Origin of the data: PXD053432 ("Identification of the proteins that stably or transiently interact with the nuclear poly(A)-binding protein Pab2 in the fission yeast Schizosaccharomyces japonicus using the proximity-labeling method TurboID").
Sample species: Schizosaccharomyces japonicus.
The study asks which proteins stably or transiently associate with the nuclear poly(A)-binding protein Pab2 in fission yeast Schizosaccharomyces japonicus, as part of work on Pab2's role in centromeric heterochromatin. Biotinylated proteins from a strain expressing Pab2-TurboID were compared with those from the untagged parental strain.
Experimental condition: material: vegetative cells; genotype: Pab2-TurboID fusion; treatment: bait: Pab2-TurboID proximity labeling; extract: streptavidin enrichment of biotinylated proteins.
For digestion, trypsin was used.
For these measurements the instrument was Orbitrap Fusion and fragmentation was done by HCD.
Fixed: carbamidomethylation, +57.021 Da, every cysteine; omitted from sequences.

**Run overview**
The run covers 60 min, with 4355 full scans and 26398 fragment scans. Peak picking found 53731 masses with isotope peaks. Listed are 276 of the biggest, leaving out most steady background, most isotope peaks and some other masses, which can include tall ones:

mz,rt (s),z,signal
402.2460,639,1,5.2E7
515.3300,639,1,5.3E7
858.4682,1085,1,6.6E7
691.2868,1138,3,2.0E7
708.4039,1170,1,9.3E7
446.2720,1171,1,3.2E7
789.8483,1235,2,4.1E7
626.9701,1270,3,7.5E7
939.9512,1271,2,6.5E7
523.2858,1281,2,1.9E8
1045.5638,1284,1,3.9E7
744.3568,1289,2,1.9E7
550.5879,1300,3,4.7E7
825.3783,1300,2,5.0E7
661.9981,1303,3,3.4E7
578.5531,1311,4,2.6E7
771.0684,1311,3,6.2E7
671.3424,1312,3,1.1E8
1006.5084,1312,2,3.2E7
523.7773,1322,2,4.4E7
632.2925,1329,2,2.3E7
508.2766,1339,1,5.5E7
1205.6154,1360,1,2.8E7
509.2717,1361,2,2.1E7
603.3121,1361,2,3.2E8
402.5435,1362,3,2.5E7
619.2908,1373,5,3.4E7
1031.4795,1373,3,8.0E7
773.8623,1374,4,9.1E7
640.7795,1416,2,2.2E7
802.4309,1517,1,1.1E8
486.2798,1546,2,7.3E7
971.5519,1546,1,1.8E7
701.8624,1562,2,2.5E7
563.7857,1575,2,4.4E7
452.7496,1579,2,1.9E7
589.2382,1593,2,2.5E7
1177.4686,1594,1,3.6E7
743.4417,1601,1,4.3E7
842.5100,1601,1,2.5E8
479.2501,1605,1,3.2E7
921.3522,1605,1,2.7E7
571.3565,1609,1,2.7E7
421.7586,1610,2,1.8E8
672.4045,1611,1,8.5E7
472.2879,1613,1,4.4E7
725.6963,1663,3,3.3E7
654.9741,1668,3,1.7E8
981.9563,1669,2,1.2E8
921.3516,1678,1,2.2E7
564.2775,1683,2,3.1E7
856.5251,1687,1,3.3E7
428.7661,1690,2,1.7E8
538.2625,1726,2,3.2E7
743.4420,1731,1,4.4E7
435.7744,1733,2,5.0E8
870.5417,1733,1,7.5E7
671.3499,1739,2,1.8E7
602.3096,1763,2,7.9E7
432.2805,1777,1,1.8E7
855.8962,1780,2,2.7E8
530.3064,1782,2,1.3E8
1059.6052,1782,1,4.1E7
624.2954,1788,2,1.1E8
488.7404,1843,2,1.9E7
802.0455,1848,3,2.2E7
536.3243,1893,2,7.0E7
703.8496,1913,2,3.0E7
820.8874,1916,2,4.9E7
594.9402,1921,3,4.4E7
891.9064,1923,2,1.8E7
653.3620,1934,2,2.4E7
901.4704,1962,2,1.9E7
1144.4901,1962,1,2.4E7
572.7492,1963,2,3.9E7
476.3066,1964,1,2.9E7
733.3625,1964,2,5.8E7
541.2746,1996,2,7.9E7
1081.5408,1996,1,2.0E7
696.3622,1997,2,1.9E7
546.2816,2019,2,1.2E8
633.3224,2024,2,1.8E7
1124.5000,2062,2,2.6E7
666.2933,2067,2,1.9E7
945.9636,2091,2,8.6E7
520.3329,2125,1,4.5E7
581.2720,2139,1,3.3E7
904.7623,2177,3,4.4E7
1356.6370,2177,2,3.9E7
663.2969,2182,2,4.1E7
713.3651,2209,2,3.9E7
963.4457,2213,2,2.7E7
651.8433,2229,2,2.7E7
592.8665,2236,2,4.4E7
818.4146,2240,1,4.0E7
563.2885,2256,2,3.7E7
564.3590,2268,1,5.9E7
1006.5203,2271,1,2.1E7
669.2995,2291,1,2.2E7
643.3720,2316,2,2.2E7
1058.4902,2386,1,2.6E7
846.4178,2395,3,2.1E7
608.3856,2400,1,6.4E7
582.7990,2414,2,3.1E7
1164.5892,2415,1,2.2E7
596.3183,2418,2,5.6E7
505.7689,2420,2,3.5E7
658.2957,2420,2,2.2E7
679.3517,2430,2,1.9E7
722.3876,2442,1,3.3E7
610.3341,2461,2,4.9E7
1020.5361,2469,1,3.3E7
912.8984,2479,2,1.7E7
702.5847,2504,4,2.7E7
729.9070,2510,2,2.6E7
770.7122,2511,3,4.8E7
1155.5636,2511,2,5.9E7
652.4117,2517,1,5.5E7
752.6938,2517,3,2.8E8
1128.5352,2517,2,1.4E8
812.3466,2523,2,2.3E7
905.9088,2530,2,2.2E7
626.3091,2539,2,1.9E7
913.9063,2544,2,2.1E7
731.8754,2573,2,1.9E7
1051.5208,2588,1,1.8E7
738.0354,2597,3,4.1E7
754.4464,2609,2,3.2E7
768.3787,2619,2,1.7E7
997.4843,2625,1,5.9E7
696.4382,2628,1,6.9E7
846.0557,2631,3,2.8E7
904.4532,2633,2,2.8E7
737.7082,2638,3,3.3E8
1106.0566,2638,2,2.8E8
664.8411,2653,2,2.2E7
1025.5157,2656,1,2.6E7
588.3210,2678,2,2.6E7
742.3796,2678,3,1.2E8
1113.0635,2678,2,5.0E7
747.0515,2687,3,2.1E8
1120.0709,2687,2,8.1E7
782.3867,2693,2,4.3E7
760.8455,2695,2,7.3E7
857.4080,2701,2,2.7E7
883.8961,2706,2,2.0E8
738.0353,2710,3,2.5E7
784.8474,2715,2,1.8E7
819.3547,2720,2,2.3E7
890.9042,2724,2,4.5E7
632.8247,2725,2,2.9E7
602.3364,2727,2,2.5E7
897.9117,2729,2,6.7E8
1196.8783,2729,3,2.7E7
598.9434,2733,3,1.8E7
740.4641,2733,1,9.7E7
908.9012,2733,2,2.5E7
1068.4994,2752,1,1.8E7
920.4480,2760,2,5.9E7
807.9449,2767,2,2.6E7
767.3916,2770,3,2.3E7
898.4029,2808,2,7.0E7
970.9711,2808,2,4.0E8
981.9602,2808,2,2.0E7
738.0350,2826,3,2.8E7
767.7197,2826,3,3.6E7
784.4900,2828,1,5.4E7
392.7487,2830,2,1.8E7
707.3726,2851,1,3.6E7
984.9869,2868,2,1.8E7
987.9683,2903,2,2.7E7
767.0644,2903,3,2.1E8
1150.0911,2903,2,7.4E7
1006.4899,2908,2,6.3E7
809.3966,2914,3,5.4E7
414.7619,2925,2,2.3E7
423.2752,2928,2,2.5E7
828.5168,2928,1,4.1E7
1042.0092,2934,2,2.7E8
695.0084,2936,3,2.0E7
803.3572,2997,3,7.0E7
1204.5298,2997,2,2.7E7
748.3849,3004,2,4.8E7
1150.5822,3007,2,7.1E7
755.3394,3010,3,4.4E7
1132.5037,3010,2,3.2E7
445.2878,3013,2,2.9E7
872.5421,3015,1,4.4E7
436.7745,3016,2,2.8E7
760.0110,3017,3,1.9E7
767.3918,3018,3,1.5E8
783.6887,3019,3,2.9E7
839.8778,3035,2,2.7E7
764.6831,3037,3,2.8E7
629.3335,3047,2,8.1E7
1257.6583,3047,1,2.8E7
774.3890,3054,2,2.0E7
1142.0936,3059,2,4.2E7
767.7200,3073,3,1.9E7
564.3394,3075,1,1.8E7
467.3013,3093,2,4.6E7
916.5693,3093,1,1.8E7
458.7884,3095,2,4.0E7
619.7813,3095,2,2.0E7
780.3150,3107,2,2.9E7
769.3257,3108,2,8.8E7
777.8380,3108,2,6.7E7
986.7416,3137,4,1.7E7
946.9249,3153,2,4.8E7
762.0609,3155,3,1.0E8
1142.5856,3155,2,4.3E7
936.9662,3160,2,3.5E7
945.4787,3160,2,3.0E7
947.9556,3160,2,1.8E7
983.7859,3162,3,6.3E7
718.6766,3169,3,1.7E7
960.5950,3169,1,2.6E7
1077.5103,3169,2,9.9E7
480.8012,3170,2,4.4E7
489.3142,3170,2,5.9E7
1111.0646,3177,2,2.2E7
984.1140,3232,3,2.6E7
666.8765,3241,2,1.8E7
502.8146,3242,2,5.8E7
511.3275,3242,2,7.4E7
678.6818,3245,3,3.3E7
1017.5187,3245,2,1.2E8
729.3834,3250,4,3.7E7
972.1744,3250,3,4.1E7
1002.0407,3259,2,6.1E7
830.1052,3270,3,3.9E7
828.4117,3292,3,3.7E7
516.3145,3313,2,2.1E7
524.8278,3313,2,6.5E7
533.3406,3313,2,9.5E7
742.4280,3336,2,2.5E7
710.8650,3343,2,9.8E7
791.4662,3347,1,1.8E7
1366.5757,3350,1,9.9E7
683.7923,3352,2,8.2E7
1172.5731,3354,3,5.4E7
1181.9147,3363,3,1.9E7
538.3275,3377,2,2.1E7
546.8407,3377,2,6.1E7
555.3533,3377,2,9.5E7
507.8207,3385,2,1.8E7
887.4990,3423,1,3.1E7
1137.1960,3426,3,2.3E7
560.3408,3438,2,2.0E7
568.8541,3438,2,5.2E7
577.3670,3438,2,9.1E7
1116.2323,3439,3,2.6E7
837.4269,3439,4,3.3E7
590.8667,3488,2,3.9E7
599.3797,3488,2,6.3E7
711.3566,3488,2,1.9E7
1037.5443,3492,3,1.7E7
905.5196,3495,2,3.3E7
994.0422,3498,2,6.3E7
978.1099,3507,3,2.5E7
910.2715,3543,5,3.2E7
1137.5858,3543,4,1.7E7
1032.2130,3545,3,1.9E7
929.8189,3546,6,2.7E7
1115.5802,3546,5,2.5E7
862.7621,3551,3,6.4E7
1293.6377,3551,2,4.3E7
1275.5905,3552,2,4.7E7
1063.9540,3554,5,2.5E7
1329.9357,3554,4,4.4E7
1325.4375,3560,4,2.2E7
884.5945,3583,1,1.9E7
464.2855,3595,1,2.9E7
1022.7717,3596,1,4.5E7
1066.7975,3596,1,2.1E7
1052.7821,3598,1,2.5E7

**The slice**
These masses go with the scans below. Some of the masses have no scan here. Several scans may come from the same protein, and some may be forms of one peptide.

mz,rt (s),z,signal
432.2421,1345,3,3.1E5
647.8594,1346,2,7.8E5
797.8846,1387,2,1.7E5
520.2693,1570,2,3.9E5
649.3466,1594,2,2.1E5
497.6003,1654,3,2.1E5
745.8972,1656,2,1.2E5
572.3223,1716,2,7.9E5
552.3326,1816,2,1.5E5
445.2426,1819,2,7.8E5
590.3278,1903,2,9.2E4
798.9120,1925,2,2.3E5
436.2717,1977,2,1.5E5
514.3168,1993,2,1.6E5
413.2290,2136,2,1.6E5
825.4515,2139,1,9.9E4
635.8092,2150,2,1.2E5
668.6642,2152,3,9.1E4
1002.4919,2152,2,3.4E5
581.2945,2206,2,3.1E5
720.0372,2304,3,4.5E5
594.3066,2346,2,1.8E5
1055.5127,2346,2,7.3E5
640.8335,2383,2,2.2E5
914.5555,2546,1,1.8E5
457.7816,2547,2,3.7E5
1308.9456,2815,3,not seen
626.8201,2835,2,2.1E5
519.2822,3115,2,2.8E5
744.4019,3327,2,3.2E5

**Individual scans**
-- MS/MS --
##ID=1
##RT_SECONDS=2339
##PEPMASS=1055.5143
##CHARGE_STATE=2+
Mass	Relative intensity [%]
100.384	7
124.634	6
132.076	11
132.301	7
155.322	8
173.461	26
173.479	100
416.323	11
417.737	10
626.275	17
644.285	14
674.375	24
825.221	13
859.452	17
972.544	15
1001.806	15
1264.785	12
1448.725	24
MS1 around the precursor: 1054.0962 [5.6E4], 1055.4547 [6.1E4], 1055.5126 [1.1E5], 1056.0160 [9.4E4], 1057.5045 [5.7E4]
Suggested sequence: TTTTADAPDYTLANPDTLTK
Estimated confidence: low
Annotation:
ion	m/z
y13	1448.725
y6	674.375
y8	859.452
y9	972.544
b7-H2O	644.285

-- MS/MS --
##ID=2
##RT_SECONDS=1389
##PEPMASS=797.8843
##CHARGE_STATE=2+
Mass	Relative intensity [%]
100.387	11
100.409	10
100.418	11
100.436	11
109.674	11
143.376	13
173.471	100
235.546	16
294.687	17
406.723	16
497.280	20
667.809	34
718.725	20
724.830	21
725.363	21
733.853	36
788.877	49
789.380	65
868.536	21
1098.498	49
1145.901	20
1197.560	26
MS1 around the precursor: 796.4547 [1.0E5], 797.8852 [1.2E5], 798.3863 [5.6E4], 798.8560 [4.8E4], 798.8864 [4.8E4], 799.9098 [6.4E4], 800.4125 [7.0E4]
Suggested sequence: EGVRPEWEDVHNK
Estimated confidence: medium
Annotation:
ion	m/z
p-NH3^2	789.380
p-H2O^2	788.877
b9	1098.498
b11^2	667.809
b10	1197.560
b12^2	724.830
y4	497.280

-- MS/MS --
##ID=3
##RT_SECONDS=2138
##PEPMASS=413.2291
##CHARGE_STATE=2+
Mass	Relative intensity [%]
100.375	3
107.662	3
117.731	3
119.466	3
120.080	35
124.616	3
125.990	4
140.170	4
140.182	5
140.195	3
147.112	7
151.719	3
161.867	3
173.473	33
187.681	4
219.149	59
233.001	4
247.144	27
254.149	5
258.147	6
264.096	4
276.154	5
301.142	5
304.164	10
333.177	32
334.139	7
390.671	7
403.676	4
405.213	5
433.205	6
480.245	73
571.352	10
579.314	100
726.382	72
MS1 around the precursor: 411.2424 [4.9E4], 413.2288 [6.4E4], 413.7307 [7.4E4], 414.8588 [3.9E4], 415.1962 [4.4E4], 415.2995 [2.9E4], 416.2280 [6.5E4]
Suggested sequence: VFVFGEK
Estimated confidence: high
Annotation:
ion	m/z
y5	579.314
y4	480.245
y6	726.382
a2	219.149
F immonium	120.080
y3	333.177
b2	247.144
int. VFG	304.164
y1	147.112
int. FGE	334.139
int. VFGE	433.205
y2-H2O	258.147
y2	276.154

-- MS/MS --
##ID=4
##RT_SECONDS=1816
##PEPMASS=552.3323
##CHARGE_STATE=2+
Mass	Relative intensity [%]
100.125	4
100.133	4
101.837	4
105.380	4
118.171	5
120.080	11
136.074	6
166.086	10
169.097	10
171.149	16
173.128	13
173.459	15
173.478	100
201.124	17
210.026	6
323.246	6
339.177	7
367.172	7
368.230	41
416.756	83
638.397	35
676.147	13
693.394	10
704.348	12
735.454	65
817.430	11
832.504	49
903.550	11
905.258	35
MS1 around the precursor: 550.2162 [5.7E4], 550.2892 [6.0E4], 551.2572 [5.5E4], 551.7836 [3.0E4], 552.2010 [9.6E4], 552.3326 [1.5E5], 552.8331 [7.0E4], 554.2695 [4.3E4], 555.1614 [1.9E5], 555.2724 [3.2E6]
Suggested sequence: SIAPPPVAPVR
Estimated confidence: fairly high
Annotation:
ion	m/z
y8^2	416.756
y7	735.454
y8	832.504
y7^2	368.230
y6	638.397
b2	201.124
a2	173.128
y9	903.550
int. AP	169.097

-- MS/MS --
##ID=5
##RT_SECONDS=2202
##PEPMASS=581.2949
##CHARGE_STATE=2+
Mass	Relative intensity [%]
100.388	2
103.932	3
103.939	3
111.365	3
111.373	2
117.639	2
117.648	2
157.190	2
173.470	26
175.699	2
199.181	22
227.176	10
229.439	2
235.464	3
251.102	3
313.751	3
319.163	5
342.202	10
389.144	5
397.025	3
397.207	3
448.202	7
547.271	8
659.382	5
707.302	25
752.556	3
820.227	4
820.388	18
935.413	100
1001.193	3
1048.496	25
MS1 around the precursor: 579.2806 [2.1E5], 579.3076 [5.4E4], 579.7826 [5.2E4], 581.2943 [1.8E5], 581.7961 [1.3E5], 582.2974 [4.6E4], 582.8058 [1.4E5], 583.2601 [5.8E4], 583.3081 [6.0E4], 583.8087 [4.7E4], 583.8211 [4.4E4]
Suggested sequence: ILDICVEGDK
Estimated confidence: high
Annotation:
ion	m/z
y8	935.413
y9	1048.496
y6	707.302
a2	199.181
y7	820.388
b3	342.202
b2	227.176
y5	547.271
y4	448.202
y3	319.163

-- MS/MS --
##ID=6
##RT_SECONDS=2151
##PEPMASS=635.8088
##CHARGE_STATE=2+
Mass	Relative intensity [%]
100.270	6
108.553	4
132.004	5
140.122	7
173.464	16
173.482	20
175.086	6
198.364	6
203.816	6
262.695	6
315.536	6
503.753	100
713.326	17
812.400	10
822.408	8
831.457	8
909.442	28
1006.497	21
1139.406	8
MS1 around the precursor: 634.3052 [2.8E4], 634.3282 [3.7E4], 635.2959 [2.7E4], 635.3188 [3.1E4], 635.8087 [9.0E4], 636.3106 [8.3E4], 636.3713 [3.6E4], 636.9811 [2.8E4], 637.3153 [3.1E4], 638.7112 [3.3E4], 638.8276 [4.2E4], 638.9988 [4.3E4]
Suggested sequence: YTPPVPDYYR
Estimated confidence: fairly high
Annotation:
ion	m/z
y8^2	503.753
y7	909.442
y8	1006.497
y5	713.326
y6	812.400

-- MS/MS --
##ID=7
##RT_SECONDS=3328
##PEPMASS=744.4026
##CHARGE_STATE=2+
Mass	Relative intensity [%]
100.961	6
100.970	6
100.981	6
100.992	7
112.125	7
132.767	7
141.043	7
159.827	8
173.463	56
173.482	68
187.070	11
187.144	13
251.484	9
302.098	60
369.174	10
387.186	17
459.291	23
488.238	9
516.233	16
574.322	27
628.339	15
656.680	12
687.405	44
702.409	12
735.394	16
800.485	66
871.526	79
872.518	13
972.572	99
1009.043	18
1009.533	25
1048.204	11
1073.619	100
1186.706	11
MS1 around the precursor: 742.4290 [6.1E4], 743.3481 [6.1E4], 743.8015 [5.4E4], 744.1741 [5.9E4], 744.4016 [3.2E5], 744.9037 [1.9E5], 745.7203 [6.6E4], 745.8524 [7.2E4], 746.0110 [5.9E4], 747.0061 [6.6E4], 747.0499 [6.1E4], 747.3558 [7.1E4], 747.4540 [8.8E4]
Suggested sequence: GEDLTTALLDAGLAK
Estimated confidence: high
Annotation:
ion	m/z
y11	1073.619
y10	972.572
y9	871.526
y8	800.485
b3	302.098
y7	687.405
y6	574.322
y5	459.291
p-H2O^2	735.394
b5	516.233
b2	187.070
y12	1186.706
a5	488.238

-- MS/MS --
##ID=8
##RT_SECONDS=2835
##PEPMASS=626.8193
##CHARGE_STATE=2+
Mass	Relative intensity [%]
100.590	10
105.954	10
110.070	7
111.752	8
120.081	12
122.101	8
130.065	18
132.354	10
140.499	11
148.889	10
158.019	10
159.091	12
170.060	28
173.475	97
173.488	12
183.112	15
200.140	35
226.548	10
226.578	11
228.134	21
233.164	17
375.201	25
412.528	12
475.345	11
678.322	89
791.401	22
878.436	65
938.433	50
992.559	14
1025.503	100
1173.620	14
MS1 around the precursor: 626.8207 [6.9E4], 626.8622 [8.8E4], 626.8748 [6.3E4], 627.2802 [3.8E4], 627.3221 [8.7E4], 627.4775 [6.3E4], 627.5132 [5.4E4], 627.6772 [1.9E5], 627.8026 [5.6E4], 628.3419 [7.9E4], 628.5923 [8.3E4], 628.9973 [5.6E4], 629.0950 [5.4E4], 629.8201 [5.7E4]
Suggested sequence: NLFSLPENYR
Estimated confidence: fairly high
Annotation:
ion	m/z
y8	1025.503
y5	678.322
y7	878.436
a2	200.140
b3	375.201
y6	791.401
b2	228.134
F immonium	120.081

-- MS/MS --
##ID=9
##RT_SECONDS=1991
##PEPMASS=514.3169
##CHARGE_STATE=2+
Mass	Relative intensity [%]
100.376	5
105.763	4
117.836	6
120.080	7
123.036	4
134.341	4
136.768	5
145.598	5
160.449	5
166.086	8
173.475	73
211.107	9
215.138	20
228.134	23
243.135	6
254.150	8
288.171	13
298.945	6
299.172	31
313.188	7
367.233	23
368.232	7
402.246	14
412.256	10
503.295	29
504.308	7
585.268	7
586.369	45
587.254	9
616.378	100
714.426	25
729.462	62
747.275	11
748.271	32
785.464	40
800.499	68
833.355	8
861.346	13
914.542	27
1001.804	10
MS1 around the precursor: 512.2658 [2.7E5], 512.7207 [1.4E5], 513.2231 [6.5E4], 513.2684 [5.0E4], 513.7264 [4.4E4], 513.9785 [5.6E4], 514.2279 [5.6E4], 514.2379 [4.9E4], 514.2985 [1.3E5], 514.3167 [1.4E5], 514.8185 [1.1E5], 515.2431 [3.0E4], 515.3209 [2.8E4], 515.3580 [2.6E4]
Suggested sequence: INAIITQVR
Estimated confidence: high
Annotation:
ion	m/z
y5	616.378
y7	800.499
y6	729.462
b3	299.172
y4	503.295
y8	914.542
b2	228.134
int. IT	215.138
y3	402.246
b4	412.256
b2-NH3	211.107

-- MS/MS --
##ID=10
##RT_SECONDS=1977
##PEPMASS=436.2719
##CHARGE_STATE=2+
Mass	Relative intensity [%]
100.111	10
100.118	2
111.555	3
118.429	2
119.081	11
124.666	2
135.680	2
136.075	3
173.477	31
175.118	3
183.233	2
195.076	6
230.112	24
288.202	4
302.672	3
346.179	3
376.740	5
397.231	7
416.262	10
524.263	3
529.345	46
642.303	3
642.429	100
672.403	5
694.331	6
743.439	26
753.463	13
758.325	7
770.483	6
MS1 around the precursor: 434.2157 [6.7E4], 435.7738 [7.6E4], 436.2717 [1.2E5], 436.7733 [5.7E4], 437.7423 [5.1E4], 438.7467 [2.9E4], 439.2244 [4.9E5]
Suggested sequence: TQILQLR
Estimated confidence: high
Annotation:
ion	m/z
y5	642.429
y4	529.345
b2	230.112
y6-NH3	753.463
y3	416.262
y6	770.483
y2	288.202
y1	175.118

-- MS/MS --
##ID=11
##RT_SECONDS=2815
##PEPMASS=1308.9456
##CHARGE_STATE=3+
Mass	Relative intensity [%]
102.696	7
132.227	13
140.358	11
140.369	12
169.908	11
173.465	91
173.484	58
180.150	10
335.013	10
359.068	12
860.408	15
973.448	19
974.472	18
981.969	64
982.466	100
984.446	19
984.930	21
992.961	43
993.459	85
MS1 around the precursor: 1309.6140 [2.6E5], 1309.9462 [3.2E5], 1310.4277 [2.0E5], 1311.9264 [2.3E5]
Suggested sequence: unidentified

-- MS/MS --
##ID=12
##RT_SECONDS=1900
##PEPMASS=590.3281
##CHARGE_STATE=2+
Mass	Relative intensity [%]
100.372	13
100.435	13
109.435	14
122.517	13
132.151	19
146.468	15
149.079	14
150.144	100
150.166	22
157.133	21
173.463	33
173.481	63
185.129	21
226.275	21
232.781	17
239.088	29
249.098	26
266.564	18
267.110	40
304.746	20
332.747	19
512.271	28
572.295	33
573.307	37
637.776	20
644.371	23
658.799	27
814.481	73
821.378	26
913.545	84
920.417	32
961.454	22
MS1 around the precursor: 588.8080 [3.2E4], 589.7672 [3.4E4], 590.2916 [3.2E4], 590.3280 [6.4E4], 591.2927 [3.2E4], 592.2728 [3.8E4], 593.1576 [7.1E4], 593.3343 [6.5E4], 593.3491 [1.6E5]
Suggested sequence: EHVGLLLNER
Estimated confidence: medium
Annotation:
ion	m/z
y8	913.545
y7	814.481
b2	267.110
b2-H2O	249.098
y5	644.371

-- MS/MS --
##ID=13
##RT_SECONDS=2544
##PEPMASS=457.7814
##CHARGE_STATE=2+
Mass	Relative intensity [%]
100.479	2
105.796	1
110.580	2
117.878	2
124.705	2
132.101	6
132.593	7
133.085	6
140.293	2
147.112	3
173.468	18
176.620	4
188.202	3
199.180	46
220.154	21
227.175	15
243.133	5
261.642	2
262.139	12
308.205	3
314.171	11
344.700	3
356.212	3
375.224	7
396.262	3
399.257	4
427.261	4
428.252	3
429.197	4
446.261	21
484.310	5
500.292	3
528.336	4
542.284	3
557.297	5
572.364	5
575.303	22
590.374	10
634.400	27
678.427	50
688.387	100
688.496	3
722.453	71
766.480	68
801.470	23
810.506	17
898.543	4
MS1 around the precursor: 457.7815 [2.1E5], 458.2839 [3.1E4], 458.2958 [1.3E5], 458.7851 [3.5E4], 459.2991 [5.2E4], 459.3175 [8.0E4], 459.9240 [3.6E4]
Suggested sequence: LLLEALDK
Estimated confidence: high
Annotation:
ion	m/z
y6	688.387
a2	199.180
y7	801.470
y5	575.303
y4	446.261
b2	227.175
y2	262.139
int. LEA	314.171
y3	375.224
y5-H2O	557.297
int. LE	243.133
int. EALD	429.197
y1	147.112
y6^2	344.700
y4-H2O	428.252

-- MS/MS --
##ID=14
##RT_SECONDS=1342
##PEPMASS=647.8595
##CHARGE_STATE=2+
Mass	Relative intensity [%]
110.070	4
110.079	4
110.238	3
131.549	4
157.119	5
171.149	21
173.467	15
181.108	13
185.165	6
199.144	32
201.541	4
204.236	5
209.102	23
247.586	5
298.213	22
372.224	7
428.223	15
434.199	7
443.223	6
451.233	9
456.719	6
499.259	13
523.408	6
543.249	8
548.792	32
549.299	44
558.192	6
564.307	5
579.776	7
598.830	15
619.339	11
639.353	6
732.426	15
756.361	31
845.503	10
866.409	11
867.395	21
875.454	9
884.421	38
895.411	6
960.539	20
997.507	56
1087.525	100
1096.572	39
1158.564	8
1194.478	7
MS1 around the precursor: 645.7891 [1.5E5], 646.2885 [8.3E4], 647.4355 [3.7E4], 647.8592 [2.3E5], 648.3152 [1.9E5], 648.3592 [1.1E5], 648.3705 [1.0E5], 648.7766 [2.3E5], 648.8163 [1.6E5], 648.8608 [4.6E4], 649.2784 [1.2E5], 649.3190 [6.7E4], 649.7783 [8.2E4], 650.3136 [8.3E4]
Suggested sequence: VVVLQNVDHGSK
Estimated confidence: high
Annotation:
ion	m/z
y9	997.507
y10	1096.572
y8	884.421
b2	199.144
y10^2	548.792
y7	756.361
b3	298.213
y8-NH3	867.395
a2	171.149
y4	428.223
y9^2	499.259
y8-H2O	866.409
y5	543.249
y8-NH3^2	434.199
p-NH3^2	639.353
H immonium	110.070

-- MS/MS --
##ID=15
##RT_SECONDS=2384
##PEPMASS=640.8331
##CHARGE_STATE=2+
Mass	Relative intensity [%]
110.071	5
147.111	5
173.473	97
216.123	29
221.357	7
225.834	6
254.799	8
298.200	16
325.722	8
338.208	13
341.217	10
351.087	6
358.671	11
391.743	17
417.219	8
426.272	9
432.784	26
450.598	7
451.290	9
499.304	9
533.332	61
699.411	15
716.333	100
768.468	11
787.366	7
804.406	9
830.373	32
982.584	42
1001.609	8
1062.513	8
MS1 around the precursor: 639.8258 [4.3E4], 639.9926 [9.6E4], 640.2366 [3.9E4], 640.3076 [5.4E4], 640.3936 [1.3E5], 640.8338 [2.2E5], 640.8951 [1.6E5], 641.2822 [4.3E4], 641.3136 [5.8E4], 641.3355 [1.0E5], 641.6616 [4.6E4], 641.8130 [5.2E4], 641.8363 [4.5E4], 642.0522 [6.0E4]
Suggested sequence: (pyro)-QIILNPSDNQR
Estimated confidence: fairly high
Annotation:
ion	m/z
y6	716.333
y7	830.373
b3	338.208
y6^2	358.671
int. ILN	341.217
b4	451.290
y3	417.219

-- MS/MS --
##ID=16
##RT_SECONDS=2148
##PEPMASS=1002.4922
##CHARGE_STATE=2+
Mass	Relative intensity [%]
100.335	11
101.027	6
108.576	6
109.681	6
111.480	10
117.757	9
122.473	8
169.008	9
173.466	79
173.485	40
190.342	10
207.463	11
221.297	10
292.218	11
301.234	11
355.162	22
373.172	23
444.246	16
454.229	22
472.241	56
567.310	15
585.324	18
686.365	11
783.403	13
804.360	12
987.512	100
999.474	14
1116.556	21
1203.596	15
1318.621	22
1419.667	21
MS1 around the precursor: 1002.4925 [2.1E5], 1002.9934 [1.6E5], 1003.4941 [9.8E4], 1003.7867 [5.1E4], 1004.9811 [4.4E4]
Suggested sequence: N(deam)GTVVITDSEPAENIQSTK
Estimated confidence: fairly high
Annotation:
ion	m/z
y9	987.512
b5	472.241
b4	373.172
b5-H2O	454.229
b4-H2O	355.162
y12	1318.621
y10	1116.556
y13	1419.667
b6	585.324
a5	444.246
b6-H2O	567.310
y11	1203.596
b10-H2O	999.474
b7	686.365

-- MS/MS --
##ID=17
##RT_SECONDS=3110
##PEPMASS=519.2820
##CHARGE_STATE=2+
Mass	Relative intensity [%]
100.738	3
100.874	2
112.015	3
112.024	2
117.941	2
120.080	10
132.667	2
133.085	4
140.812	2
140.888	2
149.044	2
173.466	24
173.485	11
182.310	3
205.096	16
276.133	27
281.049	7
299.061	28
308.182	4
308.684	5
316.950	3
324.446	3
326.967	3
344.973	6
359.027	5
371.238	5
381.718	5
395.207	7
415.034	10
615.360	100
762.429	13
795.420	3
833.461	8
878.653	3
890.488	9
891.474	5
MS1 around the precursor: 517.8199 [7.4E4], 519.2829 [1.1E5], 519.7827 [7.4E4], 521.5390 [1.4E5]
Suggested sequence: FGAFPFPVR
Estimated confidence: high
Annotation:
ion	m/z
y5	615.360
b3	276.133
b2	205.096
y6	762.429
F immonium	120.080
y8	890.488
y7	833.461
y3	371.238
y6^2	381.718
y5^2	308.182

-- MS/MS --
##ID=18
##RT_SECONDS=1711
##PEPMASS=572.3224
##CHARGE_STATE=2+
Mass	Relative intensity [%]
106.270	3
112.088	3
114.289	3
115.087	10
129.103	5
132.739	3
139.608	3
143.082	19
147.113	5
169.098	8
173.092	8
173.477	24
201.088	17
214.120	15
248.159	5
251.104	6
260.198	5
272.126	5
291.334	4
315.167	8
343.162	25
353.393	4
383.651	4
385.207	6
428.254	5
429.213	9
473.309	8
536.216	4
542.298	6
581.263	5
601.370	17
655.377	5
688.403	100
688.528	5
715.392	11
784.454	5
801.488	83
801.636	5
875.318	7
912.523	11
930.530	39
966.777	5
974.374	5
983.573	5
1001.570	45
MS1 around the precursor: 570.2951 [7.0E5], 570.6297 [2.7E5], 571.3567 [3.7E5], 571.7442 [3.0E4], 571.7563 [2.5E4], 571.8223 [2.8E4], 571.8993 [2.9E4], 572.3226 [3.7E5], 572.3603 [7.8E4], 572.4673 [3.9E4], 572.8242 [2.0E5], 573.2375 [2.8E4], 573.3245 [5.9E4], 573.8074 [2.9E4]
Suggested sequence: AAAEISQNVLK
Estimated confidence: high
Annotation:
ion	m/z
y6	688.403
y7	801.488
y9	1001.570
y8	930.530
b4	343.162
b2	143.082
int. AE	201.088
y5	601.370
b3	214.120
y8-H2O	912.523
a2	115.087
int. SQNV	429.213
a4	315.167
y4	473.309
int. AE-CO	173.092
y7-NH3	784.454
y2	260.198
y1	147.113
int. AAE	272.126
y1-H2O	129.103

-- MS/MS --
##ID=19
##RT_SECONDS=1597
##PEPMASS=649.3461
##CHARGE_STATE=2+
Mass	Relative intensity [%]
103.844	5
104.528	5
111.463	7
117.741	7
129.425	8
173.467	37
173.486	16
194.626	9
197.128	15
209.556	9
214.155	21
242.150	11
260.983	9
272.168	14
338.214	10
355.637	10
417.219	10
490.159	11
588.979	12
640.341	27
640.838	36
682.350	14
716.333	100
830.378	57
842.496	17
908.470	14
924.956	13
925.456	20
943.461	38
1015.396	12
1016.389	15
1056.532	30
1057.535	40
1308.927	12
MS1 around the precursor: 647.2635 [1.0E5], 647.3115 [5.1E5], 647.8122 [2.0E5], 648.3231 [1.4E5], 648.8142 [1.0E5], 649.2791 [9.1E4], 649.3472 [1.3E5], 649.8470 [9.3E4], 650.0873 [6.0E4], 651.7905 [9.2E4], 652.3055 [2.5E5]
Relative to scan 15, the neutral mass is about 17.03 Da heavier. The peaks in common include scan 15's y3, y6 and y7.
Suggested sequence: QIILNPSDNQR
Estimated confidence: high
Annotation:
ion	m/z
y6	716.333
y7	830.378
y9 isotope	1057.535
y8	943.461
p-NH3^2	640.838
y9	1056.532
p-H2O^2	640.341
a2	214.155
y8-H2O	925.456
b2	242.150
y3	417.219

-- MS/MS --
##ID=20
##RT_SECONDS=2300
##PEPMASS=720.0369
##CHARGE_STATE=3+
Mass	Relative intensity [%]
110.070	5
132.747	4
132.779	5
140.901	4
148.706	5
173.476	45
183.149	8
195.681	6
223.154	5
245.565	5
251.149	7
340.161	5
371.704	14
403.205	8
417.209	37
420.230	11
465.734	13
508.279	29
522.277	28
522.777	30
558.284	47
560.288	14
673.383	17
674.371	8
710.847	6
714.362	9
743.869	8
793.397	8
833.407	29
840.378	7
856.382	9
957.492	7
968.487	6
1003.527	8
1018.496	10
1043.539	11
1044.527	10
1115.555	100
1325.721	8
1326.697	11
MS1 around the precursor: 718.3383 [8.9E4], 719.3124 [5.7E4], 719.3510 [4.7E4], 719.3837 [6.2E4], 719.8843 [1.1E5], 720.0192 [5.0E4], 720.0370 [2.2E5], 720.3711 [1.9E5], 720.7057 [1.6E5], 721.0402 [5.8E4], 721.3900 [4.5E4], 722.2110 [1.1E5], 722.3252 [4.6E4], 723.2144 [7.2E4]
Suggested sequence: HIATHLCPIPGDDEASLALK
Estimated confidence: fairly high
Annotation:
ion	m/z
y11	1115.555
y11^2	558.284
b7^2	417.209
b9^2 isotope	522.777
b7	833.407
b9^2	522.277
b6	673.383
b5	560.288
b8^2	465.734
b9	1043.539
y10	1018.496
p-NH3^3	714.362
y13	1325.721
b2	251.149
a2	223.154
H immonium	110.070

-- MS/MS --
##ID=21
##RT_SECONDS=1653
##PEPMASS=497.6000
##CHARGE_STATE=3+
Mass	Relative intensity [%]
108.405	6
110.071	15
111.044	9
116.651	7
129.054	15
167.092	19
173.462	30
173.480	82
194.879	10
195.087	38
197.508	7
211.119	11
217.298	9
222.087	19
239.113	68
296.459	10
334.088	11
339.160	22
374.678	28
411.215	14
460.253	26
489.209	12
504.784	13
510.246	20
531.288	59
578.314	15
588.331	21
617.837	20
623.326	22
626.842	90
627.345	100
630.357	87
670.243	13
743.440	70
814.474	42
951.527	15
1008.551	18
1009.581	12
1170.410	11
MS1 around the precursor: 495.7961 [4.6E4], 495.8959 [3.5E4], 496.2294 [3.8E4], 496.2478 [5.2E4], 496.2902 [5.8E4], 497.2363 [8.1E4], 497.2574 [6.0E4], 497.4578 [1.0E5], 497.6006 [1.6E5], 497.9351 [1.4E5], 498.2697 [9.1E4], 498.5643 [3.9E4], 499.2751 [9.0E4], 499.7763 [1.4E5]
Suggested sequence: THPFGHAIVAGVER
Estimated confidence: high
Annotation:
ion	m/z
y12^2 isotope	627.345
y12^2	626.842
y6	630.357
y7	743.440
b2	239.113
y5	531.288
y8	814.474
int. GH	195.087
b7^2	374.678
y4	460.253
int. PFGHAI	623.326
b6^2	339.160
y12-H2O^2	617.837
int. PFGHA	510.246
int. GH-CO	167.092
y10	1008.551
H immonium	110.071
y11^2	578.314
y9	951.527
y10^2	504.784
a2	211.119

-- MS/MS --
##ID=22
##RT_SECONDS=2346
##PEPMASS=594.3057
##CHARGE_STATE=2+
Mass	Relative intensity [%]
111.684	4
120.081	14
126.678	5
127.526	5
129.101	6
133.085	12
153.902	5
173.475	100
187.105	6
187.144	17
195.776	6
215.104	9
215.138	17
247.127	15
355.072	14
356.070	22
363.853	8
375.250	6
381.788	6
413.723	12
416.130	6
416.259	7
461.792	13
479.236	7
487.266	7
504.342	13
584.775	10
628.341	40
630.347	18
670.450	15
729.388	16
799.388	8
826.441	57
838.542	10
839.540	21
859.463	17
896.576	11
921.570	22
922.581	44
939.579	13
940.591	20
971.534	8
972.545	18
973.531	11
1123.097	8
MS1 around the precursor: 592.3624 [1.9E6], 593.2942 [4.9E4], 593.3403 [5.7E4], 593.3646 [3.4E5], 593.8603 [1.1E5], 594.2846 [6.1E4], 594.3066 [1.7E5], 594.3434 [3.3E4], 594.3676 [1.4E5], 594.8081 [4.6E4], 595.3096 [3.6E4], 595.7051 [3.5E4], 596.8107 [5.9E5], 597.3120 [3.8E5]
Suggested sequence: VDFPTPDQIR
Estimated confidence: fairly high
Annotation:
ion	m/z
y7	826.441
y5	628.341
y6	729.388
F immonium	120.081
y7^2	413.723
b2	215.104
y3	416.259
y8^2	487.266
a2	187.105

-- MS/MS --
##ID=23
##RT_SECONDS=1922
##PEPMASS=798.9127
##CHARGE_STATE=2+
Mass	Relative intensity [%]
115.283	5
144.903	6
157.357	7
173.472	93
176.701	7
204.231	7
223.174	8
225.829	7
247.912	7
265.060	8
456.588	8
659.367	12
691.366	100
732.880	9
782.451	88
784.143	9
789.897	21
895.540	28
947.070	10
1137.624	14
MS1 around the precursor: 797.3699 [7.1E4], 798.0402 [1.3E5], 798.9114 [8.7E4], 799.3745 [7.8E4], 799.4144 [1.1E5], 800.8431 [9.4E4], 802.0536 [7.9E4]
Suggested sequence: GGTPM(ox)GGQLPTGPAAIR
Estimated confidence: fairly high
Annotation:
ion	m/z
y14^2	691.366
y8	782.451
y9	895.540
p-H2O^2	789.897
y12	1137.624
y14-CH4SO^2	659.367
y15-H2O^2	732.880

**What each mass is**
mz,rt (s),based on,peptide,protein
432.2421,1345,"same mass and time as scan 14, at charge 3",VVVLQNVDHGSK,rpl27a
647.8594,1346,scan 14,VVVLQNVDHGSK,rpl27a
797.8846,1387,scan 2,EGVRPEWEDVHNK (uncertain),"tif45, if the peptide is right"
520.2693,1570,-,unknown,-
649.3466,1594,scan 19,QIILNPSDNQR,cdb4
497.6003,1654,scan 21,THPFGHAIVAGVER,rpl27a
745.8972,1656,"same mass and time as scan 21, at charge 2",THPFGHAIVAGVER,rpl27a
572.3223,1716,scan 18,AAAEISQNVLK,cdb4
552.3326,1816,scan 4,SIAPPPVAPVR,rna15
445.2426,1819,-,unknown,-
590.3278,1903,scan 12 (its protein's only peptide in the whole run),EHVGLLLNER (uncertain),"Protein BCP1 (B6JWH7), if the peptide is right (rests on one peptide)"
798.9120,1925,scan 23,GGTPM(ox)GGQLPTGPAAIR,rna15
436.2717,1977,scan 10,TQILQLR,rna15
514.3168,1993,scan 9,INAIITQVR,snd1
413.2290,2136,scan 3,VFVFGEK,pho2
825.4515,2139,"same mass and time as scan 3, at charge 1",VFVFGEK,pho2
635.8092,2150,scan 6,YTPPVPDYYR,rna15
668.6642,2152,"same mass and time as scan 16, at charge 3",N(deam)GTVVITDSEPAENIQSTK,cdb4
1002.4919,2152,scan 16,N(deam)GTVVITDSEPAENIQSTK,cdb4
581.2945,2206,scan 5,ILDICVEGDK,cdb4
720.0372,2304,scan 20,HIATHLCPIPGDDEASLALK,cdb4
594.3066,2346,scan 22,VDFPTPDQIR,rna15
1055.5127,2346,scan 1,TTTTADAPDYTLANPDTLTK (uncertain),"cdb4, if the peptide is right"
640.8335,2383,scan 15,(pyro)-QIILNPSDNQR,cdb4
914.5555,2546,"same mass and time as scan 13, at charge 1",LLLEALDK,cdb4
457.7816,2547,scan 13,LLLEALDK,cdb4
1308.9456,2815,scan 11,unknown,-
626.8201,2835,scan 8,NLFSLPENYR,snd1
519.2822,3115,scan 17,FGAFPFPVR,cdb4
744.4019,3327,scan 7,GEDLTTALLDAGLAK,snd1

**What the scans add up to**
- Scans 4, 6, 10, 22 and 23: 5 peptides of RNA-binding protein (rna15, B6JXU9). These scans cover residues 78-87, 287-313, 330-340 and 379-385 of its 391 residues.
- Scans 5, 13, 15, 16, 17, 18, 19 and 20: 7 peptides of Curved DNA-binding protein Cdb4 (cdb4, B6JVH1). These scans cover residues 29-39, 51-68, 89-108, 204-214, 277-285 and 332-350 of its 387 residues. Scan 1 may belong here too.
- Scans 7, 8 and 9: 3 peptides of RNA-binding protein Snd1 (snd1, B6K4Z1). These scans cover residues 91-105, 168-176 and 738-747 of its 871 residues.
- Scans 14 and 21: 2 peptides of 60S ribosomal protein L27 (rpl27a, B6JYC8). These scans cover residues 23-48 of its 136 residues.